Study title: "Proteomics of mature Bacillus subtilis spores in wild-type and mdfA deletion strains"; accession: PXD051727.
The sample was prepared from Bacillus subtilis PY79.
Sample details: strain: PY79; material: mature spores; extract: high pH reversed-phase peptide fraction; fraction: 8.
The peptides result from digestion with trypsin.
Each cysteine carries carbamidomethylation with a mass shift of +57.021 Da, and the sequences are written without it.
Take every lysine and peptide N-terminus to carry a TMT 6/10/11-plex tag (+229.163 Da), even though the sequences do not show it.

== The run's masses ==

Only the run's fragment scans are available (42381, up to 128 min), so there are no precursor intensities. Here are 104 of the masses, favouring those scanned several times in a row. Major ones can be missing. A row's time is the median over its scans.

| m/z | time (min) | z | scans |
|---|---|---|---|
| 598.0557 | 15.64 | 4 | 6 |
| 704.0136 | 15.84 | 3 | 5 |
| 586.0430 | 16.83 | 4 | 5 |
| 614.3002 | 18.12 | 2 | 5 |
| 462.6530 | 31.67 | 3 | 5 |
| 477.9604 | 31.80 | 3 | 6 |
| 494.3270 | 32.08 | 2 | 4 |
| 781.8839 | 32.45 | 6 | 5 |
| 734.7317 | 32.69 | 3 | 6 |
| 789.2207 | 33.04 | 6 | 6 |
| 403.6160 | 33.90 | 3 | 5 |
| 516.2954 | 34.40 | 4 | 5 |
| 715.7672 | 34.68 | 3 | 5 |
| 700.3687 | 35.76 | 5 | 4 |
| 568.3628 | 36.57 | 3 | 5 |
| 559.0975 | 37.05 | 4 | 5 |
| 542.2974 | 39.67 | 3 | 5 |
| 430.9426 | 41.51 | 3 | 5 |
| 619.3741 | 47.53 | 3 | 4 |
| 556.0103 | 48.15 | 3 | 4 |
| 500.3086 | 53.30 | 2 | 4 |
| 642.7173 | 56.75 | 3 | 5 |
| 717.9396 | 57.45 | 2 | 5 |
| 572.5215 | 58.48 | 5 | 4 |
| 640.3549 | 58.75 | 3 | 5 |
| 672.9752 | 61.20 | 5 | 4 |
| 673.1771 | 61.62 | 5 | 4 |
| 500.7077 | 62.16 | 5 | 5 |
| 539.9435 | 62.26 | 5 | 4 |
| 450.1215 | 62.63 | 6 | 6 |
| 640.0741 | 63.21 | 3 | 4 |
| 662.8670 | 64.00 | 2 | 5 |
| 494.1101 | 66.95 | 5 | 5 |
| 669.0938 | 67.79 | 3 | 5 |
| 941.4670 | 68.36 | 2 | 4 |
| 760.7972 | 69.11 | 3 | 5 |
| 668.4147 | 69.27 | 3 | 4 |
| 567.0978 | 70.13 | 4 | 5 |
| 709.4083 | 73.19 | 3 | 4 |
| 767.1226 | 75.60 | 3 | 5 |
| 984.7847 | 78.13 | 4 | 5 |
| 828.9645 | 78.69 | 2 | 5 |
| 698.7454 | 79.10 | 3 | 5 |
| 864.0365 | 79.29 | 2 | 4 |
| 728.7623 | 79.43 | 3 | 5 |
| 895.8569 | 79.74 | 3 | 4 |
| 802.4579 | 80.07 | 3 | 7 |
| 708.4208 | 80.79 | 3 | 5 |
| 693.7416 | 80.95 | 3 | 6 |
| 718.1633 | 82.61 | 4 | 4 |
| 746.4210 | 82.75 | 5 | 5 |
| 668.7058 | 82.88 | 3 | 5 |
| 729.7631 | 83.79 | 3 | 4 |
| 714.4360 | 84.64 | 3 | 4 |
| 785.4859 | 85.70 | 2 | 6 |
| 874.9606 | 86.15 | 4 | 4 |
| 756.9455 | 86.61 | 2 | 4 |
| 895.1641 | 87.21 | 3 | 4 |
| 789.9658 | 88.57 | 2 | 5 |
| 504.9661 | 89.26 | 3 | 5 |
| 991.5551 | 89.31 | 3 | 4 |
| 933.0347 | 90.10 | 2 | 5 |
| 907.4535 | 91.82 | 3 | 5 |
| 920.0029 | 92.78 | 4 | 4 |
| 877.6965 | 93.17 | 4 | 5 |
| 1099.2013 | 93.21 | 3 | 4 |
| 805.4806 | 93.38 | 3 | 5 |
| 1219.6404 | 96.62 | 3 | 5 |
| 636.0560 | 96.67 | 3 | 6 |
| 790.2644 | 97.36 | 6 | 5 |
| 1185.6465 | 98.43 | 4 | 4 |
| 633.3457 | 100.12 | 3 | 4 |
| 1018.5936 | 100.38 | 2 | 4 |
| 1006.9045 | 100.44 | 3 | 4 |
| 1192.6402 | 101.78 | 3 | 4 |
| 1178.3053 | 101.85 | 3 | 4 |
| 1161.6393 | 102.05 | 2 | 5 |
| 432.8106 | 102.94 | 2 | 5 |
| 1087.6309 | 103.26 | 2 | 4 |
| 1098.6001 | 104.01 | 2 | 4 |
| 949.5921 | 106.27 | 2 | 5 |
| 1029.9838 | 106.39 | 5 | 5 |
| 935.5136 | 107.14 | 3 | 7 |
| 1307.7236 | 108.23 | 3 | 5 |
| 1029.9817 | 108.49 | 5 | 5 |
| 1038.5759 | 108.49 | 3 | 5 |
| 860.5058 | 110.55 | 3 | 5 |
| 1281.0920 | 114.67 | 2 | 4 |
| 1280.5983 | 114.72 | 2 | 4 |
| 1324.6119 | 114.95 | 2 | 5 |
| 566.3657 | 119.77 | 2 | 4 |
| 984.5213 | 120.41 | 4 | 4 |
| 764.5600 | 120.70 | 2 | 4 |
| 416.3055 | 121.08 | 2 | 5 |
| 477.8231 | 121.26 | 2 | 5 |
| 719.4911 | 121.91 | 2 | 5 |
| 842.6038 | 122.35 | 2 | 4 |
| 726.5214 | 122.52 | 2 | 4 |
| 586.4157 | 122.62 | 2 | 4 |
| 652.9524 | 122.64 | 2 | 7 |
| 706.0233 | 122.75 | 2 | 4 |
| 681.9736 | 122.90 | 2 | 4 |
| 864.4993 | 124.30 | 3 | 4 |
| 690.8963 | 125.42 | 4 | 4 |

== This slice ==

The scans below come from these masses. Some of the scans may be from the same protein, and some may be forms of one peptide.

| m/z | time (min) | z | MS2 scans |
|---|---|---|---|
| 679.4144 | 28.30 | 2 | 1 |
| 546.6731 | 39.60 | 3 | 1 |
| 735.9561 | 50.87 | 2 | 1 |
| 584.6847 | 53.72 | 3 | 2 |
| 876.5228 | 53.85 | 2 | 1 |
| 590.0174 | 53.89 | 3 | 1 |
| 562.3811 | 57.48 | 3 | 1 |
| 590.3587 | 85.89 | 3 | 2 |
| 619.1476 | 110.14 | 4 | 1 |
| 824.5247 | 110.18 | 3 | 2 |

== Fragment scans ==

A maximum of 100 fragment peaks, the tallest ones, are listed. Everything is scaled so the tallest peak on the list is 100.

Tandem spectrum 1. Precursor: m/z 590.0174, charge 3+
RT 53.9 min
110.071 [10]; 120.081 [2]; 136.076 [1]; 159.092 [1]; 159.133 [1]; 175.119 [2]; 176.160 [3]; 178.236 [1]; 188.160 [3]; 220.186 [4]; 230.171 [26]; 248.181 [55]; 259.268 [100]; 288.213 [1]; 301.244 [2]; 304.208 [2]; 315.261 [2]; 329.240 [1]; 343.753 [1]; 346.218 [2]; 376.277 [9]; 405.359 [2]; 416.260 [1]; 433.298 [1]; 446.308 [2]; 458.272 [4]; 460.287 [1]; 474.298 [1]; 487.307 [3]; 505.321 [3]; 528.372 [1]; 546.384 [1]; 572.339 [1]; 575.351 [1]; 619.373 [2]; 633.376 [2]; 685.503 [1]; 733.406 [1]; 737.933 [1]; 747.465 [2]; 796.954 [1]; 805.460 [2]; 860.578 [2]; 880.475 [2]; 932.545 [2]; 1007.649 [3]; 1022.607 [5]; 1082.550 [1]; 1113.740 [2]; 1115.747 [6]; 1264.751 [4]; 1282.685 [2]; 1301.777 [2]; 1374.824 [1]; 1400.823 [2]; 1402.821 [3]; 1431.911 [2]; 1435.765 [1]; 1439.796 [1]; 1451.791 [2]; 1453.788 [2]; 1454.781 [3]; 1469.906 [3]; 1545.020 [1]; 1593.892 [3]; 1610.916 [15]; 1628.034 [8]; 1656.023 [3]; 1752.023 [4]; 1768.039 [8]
Suggested sequence: VKW(ox)FNNEK [toss-up]
From: Cold shock protein CspD (cspD, P51777), if the peptide is right
Peaks accounted for: y(1) 376.277; y(2) 505.321; y(4) 733.406; y(5) 880.475; y(6) 1082.550; y(7) 1439.796; b(1) 329.240; b(2)++ 343.753; b(5)++ 575.351; y(2)-H2O 487.307; a(1) 301.244; a(3) 860.578; parent 1768.039; imm. F 120.081; imm. W 159.092; tag ion 230.171

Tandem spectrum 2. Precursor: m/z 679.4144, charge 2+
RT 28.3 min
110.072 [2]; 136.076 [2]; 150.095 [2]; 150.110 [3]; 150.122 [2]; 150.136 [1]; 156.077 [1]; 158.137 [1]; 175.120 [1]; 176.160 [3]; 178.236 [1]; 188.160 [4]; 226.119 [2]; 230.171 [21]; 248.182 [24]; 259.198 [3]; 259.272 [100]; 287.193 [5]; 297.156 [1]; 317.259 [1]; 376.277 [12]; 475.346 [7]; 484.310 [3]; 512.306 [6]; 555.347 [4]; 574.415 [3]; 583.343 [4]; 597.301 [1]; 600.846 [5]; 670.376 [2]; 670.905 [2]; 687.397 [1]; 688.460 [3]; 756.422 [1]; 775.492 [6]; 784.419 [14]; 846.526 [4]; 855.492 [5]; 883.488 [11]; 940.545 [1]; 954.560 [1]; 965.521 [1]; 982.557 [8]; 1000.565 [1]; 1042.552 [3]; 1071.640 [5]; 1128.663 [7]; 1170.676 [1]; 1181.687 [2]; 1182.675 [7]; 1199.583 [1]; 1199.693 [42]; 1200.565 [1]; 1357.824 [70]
Suggested sequence: GPQASNVVK [near certain]
From: Cold shock protein CspD (cspD, P51777)
Peaks accounted for: y(1) 376.277; y(2) 475.346; y(3) 574.415; y(4) 688.460; y(5) 775.492; y(6) 846.526; y(8) 1071.640; b(1) 287.193; b(3) 512.306; b(4) 583.343; b(5) 670.376; b(6) 784.419; b(7) 883.488; b(8) 982.557; b(8)-NH3 965.521; a(1) 259.198; a(3) 484.310; a(4) 555.347; a(6) 756.422; a(7) 855.492; a(8) 954.560; parent-NH3++ 670.905; parent 1357.824; int. PQA 297.156; int. PQASNV 597.301; tag ion 230.171

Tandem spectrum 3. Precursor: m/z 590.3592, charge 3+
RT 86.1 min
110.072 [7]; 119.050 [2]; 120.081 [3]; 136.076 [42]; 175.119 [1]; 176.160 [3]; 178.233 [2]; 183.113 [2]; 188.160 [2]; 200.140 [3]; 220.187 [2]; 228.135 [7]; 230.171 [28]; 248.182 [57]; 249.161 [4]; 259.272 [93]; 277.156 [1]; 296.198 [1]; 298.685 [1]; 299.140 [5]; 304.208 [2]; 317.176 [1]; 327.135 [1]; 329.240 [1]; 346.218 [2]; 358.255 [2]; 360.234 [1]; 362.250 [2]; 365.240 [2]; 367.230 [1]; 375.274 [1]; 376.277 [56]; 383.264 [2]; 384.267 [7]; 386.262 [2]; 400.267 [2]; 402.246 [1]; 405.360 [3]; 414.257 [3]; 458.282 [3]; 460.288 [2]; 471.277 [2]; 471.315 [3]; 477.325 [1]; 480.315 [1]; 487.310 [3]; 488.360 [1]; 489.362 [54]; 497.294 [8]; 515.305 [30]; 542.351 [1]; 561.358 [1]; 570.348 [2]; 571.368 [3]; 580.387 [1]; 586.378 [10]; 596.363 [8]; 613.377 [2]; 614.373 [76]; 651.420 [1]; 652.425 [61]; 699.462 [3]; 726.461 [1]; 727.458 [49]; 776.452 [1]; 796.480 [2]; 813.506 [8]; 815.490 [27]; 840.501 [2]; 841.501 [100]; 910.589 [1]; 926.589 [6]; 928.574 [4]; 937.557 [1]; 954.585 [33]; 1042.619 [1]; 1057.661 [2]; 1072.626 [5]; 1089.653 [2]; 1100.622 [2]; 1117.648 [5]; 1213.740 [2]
Suggested sequence: PSTVINLYYLK [near certain]
From: Uncharacterized protein YdgB (ydgB, P96700)
Peaks accounted for: y(1) 376.277; y(2) 489.362; y(3) 652.425; y(4) 815.490; y(5) 928.574; y(6) 1042.619; b(2) 414.257; b(3) 515.305; b(4) 614.373; b(5) 727.458; b(6) 841.501; b(7) 954.585; b(8) 1117.648; b(3)-H2O 497.294; b(4)-H2O 596.363; b(7)-NH3 937.557; b(8)-NH3 1100.622; a(2) 386.262; a(3) 487.310; a(4) 586.378; a(5) 699.462; a(6) 813.506; a(7) 926.589; a(8) 1089.653; int. IN-CO 200.140; int. IN 228.135; int. LY-CO 249.161; int. LY 277.156; int. YY-CO 299.140; int. YY 327.135; imm. Y 136.076; tag ion 230.171

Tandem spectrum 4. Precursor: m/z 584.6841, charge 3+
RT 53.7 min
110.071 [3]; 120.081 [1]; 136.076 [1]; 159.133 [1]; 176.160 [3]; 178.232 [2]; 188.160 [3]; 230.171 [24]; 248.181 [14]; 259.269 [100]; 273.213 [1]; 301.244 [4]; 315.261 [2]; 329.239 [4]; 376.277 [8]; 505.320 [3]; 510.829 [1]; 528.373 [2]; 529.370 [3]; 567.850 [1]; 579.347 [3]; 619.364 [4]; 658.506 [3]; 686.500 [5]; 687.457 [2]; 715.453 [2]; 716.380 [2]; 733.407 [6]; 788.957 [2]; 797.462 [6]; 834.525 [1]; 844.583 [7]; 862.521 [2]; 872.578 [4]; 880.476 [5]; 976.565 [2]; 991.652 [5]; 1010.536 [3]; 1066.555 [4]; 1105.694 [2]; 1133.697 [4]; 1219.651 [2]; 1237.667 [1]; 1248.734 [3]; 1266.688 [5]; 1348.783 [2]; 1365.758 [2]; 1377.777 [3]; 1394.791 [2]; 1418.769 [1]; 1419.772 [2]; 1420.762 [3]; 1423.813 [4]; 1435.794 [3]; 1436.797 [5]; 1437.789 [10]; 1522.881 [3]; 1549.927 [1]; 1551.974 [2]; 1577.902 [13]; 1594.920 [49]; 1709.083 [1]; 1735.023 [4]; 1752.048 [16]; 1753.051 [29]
Suggested sequence: VKWFNNEK [near certain]
From: Cold shock protein CspD (cspD, P51777)
Peaks accounted for: y(1) 376.277; y(2) 505.320; y(3) 619.364; y(4) 733.407; y(5) 880.476; y(6) 1066.555; y(7) 1423.813; b(1) 329.239; b(2) 686.500; b(3) 872.578; b(5) 1133.697; y(4)-NH3 716.380; a(1) 301.244; a(2) 658.506; a(3) 844.583; a(5) 1105.694; parent 1752.048; imm. F 120.081; tag ion 230.171; parent M+1 1753.051

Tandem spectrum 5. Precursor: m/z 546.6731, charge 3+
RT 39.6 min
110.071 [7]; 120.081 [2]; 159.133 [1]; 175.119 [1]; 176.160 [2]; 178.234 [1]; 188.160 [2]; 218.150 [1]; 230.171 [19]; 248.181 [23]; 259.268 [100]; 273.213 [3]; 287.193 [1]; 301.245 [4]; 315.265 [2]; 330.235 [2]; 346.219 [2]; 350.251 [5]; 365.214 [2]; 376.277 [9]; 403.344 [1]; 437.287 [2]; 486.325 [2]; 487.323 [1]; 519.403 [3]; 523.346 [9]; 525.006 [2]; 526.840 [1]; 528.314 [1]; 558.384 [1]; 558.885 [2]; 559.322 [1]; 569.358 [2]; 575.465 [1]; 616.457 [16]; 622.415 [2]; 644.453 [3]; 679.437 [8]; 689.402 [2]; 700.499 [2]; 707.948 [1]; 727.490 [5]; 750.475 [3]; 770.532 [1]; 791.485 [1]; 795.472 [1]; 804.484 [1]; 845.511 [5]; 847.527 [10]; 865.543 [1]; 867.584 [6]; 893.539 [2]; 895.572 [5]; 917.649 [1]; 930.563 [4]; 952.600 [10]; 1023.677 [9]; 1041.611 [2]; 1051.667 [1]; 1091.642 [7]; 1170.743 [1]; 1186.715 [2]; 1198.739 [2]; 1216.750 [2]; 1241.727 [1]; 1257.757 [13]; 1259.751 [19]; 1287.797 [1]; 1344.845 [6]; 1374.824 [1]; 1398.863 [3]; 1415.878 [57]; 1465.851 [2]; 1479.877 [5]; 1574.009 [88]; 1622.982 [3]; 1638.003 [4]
Suggested sequence: GKM(ox)PAGVFK [very likely]
From: Menaquinol:cytochrome c reductase cytochrome c subunit (qcrC, P46913)
Peaks accounted for: y(1) 376.277; y(2) 523.346; y(3) 622.415; y(4) 679.437; y(5) 750.475; y(6) 847.527; b(1) 287.193; b(2) 644.453; b(3) 791.485; y(7)-CH4SO 930.563; b(3)-CH4SO 727.490; b(6)-CH4SO 952.600; b(7)-CH4SO 1051.667; b(8)-CH4SO 1198.739; a(2) 616.457; parent 1638.003; imm. F 120.081; tag ion 230.171

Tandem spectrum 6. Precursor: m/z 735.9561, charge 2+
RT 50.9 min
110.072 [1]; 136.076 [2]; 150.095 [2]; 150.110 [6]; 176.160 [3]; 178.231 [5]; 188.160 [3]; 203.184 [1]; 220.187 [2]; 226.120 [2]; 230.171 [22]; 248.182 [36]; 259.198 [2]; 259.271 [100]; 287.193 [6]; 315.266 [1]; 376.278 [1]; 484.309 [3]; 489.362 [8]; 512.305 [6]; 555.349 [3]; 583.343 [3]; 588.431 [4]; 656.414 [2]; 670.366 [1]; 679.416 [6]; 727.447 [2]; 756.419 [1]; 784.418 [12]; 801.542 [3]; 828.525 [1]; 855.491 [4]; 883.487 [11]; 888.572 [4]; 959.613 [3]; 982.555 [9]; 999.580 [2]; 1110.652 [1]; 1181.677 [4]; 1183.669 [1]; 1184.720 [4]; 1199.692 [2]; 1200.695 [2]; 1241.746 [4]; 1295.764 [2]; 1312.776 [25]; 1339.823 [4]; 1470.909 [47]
Against scan 2, this peptide measures about 113.08 Da heavier. Recurring here: scan 2's b(1), b(3), b(4), b(6), b(7) and b(8). Shifted by that mass: scan 2's y(1) to 489.362 (y(2) here), y(2) to 588.431 (y(3) here), y(4) to 801.542 (y(5) here), y(5) to 888.572 (y(6) here), y(6) to 959.613 (y(7) here).
Suggested sequence: GPQASNVVKL [near certain]
From: Cold shock protein CspD (cspD, P51777)
Peaks accounted for: y(2) 489.362; y(3) 588.431; y(5) 801.542; y(6) 888.572; y(7) 959.613; y(9) 1184.720; b(1) 287.193; b(3) 512.305; b(4) 583.343; b(6) 784.418; b(7) 883.487; b(8) 982.555; b(9) 1339.823; a(1) 259.198; a(3) 484.309; a(4) 555.349; a(6) 756.419; a(7) 855.491; parent-NH3++ 727.447; parent 1470.909; tag ion 230.171

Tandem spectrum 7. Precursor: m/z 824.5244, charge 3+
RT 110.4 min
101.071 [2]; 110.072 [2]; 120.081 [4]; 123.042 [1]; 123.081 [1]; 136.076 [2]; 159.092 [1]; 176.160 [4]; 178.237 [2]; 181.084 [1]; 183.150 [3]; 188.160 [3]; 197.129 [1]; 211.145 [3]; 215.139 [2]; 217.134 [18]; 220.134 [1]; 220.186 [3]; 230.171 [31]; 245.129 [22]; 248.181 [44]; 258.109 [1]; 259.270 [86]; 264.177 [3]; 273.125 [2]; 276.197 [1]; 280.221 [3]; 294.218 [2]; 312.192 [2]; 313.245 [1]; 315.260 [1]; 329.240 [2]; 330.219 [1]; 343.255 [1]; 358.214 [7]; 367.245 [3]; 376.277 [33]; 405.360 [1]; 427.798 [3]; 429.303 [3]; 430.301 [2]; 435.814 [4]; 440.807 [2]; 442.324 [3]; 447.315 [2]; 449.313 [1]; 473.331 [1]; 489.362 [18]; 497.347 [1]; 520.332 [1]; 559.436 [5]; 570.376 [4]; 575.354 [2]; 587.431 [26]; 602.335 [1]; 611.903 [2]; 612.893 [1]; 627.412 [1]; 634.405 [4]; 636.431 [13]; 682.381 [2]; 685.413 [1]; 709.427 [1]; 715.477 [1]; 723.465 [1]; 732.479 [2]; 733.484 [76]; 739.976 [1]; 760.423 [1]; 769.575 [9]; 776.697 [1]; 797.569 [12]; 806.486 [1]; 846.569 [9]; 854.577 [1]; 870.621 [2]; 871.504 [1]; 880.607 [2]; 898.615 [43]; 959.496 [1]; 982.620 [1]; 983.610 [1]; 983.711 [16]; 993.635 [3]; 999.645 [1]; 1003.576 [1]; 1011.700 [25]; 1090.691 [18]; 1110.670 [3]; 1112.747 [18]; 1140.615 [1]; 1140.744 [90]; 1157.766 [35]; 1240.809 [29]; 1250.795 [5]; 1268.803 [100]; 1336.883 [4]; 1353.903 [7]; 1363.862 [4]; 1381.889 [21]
Suggested sequence: KPITIEQLPFLPFIK [near certain]
From: Uncharacterized HTH-type transcriptional regulator YraN (yraN, O07906)
Peaks accounted for: y(1) 376.277; y(2) 489.362; y(3) 636.431; y(4) 733.484; y(4)++ 367.245; y(5) 846.569; y(6) 993.635; y(7) 1090.691; b(1) 587.431; b(1)++ 294.218; b(3) 797.569; b(4) 898.615; b(5) 1011.700; b(6) 1140.744; b(7) 1268.803; b(8) 1381.889; b(9)++ 739.976; y(4)-H2O 715.477; b(4)-H2O 880.607; b(4)-H2O++ 440.807; b(5)-H2O++ 497.347; b(7)-H2O 1250.795; a(1) 559.436; a(3) 769.575; a(4) 870.621; a(5) 983.711; a(6) 1112.747; a(7) 1240.809; int. PI-CO 183.150; int. IT-H2O 197.129; int. PI 211.145; int. IT 215.139; int. PF-CO 217.134; int. PF 245.129; int. EQ 258.109; int. PIT 312.192; int. LPF 358.214; int. PFLPF 602.335; int. PITIEQ 682.381; imm. Q 101.071; imm. F 120.081; tag ion 230.171

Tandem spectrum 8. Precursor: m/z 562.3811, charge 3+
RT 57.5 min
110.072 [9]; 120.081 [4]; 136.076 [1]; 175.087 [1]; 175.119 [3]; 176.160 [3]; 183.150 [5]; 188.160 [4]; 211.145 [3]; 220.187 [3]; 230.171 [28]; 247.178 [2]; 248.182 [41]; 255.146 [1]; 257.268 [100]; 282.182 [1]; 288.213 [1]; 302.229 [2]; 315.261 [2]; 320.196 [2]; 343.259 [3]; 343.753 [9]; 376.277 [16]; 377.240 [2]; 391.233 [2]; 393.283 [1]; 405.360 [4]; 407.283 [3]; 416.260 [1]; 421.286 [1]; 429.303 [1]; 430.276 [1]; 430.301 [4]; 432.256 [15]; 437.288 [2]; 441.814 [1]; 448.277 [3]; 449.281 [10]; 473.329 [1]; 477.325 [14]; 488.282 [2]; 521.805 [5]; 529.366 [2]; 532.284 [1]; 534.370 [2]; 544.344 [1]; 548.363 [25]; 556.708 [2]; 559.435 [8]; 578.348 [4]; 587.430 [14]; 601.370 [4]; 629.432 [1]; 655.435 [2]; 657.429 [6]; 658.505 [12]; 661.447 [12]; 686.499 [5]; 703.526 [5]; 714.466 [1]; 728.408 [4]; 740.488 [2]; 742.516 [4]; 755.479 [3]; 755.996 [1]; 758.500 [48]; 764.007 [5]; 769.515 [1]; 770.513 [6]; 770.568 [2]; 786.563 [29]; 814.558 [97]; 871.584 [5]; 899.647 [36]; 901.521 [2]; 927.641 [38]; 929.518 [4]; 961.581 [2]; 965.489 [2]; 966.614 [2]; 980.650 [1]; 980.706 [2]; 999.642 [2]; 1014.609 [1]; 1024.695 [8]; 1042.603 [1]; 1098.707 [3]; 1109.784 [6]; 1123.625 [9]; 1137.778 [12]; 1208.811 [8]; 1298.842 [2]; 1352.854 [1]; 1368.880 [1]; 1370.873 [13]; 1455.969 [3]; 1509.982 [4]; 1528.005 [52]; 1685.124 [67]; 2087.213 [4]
Suggested sequence: KVQLPLATK [near certain]
From: Glycine betaine transport system permease protein OpuAB (opuAB, P46921)
Peaks accounted for: y(1) 376.277; y(2) 477.325; y(3) 548.363; y(4) 661.447; y(5) 758.500; y(6) 871.584; y(7) 999.642; y(8) 1098.707; b(1) 587.430; b(2) 686.499; b(2)++ 343.753; b(3) 814.558; b(4) 927.641; b(5) 1024.695; b(6) 1137.778; b(7) 1208.811; b(8)++ 655.435; y(5)-H2O 740.488; a(1) 559.435; a(2) 658.505; a(3) 786.563; a(4) 899.647; a(6) 1109.784; parent-NH3+++ 556.708; int. LP-CO 183.150; int. LP 211.145; int. PLA 282.182; tag ion 230.171

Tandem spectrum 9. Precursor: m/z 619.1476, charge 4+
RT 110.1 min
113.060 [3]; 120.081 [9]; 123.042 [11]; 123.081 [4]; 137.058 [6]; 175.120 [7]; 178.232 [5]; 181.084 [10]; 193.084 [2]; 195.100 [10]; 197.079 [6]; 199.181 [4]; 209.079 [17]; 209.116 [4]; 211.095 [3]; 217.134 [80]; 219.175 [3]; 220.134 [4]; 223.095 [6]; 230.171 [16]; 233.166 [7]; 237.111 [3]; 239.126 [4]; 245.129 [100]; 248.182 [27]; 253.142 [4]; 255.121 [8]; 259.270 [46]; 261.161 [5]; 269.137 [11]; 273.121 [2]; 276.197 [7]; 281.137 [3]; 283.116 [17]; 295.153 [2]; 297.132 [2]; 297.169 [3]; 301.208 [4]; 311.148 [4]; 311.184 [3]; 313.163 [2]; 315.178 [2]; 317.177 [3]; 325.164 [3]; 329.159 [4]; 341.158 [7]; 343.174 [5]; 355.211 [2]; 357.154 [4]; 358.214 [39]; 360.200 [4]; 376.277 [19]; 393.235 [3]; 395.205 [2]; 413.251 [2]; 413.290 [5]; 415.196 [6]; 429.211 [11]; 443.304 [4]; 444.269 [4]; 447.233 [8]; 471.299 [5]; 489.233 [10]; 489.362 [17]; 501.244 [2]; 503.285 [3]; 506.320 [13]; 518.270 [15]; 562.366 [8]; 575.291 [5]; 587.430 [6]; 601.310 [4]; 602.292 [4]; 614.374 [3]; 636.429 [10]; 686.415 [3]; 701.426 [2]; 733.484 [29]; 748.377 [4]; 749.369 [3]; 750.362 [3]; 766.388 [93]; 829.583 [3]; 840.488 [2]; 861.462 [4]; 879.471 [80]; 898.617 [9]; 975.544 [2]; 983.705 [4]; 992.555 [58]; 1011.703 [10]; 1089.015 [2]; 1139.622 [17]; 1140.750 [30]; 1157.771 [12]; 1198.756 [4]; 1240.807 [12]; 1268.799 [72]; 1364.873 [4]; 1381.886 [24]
Suggested sequence: KPITIEQLPFLPFIK via the M+2 peak [near certain]
From: Uncharacterized HTH-type transcriptional regulator YraN (yraN, O07906)
Peaks accounted for: y(1) 376.277; y(2) 489.362; y(3) 636.429; y(4) 733.484; b(1) 587.430; b(4) 898.617; b(5) 1011.703; b(6) 1140.750; b(7) 1268.799; b(8) 1381.886; b(6)-NH3++ 562.366; b(8)-NH3 1364.873; a(5) 983.705; a(7) 1240.807; int. LPF 358.214; int. LPFL 471.299; imm. F 120.081; tag ion 230.171

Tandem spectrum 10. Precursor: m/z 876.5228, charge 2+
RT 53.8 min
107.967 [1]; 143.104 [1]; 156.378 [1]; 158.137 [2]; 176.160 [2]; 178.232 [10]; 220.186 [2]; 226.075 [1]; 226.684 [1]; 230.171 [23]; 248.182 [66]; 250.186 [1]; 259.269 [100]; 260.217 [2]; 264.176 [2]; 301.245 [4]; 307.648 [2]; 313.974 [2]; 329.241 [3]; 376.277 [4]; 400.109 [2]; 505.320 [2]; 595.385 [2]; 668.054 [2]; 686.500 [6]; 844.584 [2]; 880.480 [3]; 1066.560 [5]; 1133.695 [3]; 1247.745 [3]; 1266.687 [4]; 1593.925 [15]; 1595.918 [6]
The same neutral mass as scan 4, at another charge and at about the same time. The peaks in common include scan 4's b(1), b(2), b(5), y(1), y(2), y(5) and y(6).
Suggested sequence: VKWFNNEK [very likely]
From: Cold shock protein CspD (cspD, P51777)
Peaks accounted for: y(1) 376.277; y(2) 505.320; y(5) 880.480; y(6) 1066.560; b(1) 329.241; b(2) 686.500; b(5) 1133.695; b(6) 1247.745; a(1) 301.245; a(3) 844.584; tag ion 230.171

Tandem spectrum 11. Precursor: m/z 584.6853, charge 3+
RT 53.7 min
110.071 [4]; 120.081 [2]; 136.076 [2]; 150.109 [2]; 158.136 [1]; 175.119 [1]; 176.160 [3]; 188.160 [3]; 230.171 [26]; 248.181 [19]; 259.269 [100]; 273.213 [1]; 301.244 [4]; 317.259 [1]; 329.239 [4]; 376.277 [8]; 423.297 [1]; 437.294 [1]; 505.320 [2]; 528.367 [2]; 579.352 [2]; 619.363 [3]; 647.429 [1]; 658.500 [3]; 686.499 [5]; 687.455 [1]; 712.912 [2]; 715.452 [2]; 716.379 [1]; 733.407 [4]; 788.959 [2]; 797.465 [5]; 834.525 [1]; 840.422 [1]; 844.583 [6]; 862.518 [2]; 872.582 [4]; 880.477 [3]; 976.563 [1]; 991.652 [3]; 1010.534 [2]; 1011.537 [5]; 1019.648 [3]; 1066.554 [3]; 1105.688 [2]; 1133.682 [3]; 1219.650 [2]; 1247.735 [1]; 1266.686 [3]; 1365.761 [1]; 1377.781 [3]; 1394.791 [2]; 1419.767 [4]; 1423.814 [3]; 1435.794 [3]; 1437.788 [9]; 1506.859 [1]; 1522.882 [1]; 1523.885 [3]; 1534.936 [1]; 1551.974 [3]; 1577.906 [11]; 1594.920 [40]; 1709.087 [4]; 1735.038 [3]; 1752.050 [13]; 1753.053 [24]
The same neutral mass as scan 10, in a different charge state and at about the same time. Recurring here: scan 10's b(1), b(2), b(5), b(6), y(1), y(2), y(5) and y(6).
Suggested sequence: VKWFNNEK [near certain]
From: Cold shock protein CspD (cspD, P51777)
Peaks accounted for: y(1) 376.277; y(2) 505.320; y(3) 619.363; y(4) 733.407; y(5) 880.477; y(6) 1066.554; y(7) 1423.814; b(1) 329.239; b(2) 686.499; b(3) 872.582; b(4) 1019.648; b(5) 1133.682; b(6) 1247.735; y(4)-NH3 716.379; a(1) 301.244; a(2) 658.500; a(3) 844.583; a(4) 991.652; a(5) 1105.688; parent 1752.050; imm. F 120.081; tag ion 230.171; parent M+1 1753.053

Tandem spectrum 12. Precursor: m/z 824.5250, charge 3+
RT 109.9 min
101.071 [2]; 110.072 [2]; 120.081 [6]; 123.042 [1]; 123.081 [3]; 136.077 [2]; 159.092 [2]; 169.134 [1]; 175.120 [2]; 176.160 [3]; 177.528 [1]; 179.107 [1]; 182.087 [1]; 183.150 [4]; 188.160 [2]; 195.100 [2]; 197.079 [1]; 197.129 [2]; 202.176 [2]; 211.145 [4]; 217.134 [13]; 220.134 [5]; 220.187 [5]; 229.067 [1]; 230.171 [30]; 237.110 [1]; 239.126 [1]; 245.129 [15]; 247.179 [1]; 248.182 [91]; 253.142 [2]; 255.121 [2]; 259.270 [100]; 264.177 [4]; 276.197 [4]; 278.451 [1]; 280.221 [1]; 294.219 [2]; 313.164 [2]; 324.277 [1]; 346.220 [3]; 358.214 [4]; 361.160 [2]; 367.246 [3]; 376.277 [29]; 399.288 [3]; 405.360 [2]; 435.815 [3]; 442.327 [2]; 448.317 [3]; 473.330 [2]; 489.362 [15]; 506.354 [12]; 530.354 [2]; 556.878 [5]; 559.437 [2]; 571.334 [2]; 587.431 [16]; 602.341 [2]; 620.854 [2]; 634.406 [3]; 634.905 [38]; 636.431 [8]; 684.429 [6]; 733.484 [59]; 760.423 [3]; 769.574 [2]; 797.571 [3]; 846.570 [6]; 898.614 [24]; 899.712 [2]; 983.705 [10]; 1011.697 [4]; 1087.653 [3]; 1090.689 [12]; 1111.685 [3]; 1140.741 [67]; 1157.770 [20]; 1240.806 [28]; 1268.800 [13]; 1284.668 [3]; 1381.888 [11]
The same precursor as scan 7. Shared peaks include that scan's b(8), y(1), y(2), y(3), y(4), y(4)++, y(5) and y(7).
Suggested sequence: KPITIEQLPFLPFIK [near certain]
From: Uncharacterized HTH-type transcriptional regulator YraN (yraN, O07906)
Peaks accounted for: y(1) 376.277; y(2) 489.362; y(3) 636.431; y(4) 733.484; y(4)++ 367.246; y(5) 846.570; y(7) 1090.689; b(1) 587.431; b(1)++ 294.219; b(3) 797.571; b(3)++ 399.288; b(4) 898.614; b(5) 1011.697; b(5)++ 506.354; b(6) 1140.741; b(7) 1268.800; b(7)++ 634.905; b(8) 1381.888; a(1) 559.437; a(3) 769.574; a(5) 983.705; a(7) 1240.806; int. PI-CO 183.150; int. PI 211.145; int. PF-CO 217.134; int. PF 245.129; int. LPF 358.214; imm. Q 101.071; imm. F 120.081; tag ion 230.171

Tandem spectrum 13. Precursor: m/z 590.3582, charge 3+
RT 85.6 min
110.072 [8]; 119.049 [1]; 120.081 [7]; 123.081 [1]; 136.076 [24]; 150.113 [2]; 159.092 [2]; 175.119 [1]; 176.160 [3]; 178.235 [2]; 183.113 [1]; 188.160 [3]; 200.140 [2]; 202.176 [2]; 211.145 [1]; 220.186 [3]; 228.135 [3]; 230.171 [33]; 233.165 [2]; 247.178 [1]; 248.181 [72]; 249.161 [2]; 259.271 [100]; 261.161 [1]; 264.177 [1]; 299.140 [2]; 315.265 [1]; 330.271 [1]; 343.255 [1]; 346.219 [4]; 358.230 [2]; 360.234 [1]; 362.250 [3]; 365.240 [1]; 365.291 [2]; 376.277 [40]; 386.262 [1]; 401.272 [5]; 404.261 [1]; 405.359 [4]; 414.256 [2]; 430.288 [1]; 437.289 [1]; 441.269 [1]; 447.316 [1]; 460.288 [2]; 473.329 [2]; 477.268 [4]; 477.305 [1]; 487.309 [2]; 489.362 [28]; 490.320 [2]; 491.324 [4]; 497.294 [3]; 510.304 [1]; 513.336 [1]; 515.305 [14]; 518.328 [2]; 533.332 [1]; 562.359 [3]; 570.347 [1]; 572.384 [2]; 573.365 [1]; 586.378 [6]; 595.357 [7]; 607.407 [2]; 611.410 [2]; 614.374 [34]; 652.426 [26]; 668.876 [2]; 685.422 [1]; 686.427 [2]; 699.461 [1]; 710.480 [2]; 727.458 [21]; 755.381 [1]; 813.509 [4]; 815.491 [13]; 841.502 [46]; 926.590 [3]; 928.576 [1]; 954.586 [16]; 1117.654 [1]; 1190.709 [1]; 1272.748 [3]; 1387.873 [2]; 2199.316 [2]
Same precursor as scan 3. Shared peaks include that scan's b(6), b(7), b(8), y(1), y(2), y(3), y(4) and y(5).
Suggested sequence: PSTVINLYYLK [near certain]
From: Uncharacterized protein YdgB (ydgB, P96700)
Peaks accounted for: y(1) 376.277; y(2) 489.362; y(3) 652.426; y(4) 815.491; y(5) 928.576; b(2) 414.256; b(3) 515.305; b(4) 614.374; b(5) 727.458; b(6) 841.502; b(7) 954.586; b(8) 1117.654; b(3)-H2O 497.294; a(2) 386.262; a(3) 487.309; a(4) 586.378; a(5) 699.461; a(6) 813.509; a(7) 926.590; int. IN-CO 200.140; int. IN 228.135; imm. Y 136.076; tag ion 230.171

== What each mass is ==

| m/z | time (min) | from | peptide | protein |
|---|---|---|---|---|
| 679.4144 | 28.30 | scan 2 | GPQASNVVK | cspD |
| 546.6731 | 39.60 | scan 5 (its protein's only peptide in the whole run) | GKM(ox)PAGVFK | qcrC (rests on one peptide) |
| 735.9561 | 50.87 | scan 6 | GPQASNVVKL | cspD |
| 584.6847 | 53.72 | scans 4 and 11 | VKWFNNEK | cspD |
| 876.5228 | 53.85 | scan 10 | VKWFNNEK | cspD |
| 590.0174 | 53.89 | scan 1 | VKW(ox)FNNEK (only a guess) | cspD, if the peptide is right |
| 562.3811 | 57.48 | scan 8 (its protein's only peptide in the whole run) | KVQLPLATK | opuAB (rests on one peptide) |
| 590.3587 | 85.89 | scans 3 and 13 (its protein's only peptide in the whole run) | PSTVINLYYLK | ydgB (rests on one peptide) |
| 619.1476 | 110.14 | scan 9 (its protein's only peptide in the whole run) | KPITIEQLPFLPFIK via the M+2 peak | yraN (rests on one peptide) |
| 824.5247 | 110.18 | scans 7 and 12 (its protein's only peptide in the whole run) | KPITIEQLPFLPFIK | yraN (rests on one peptide) |

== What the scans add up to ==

- Scans 2, 4, 6, 10 and 11: 3 peptides of Cold shock protein CspD (cspD, P51777). These scans cover residues 6-13 and 57-66 of its 66 residues. Scan 1 may belong here too.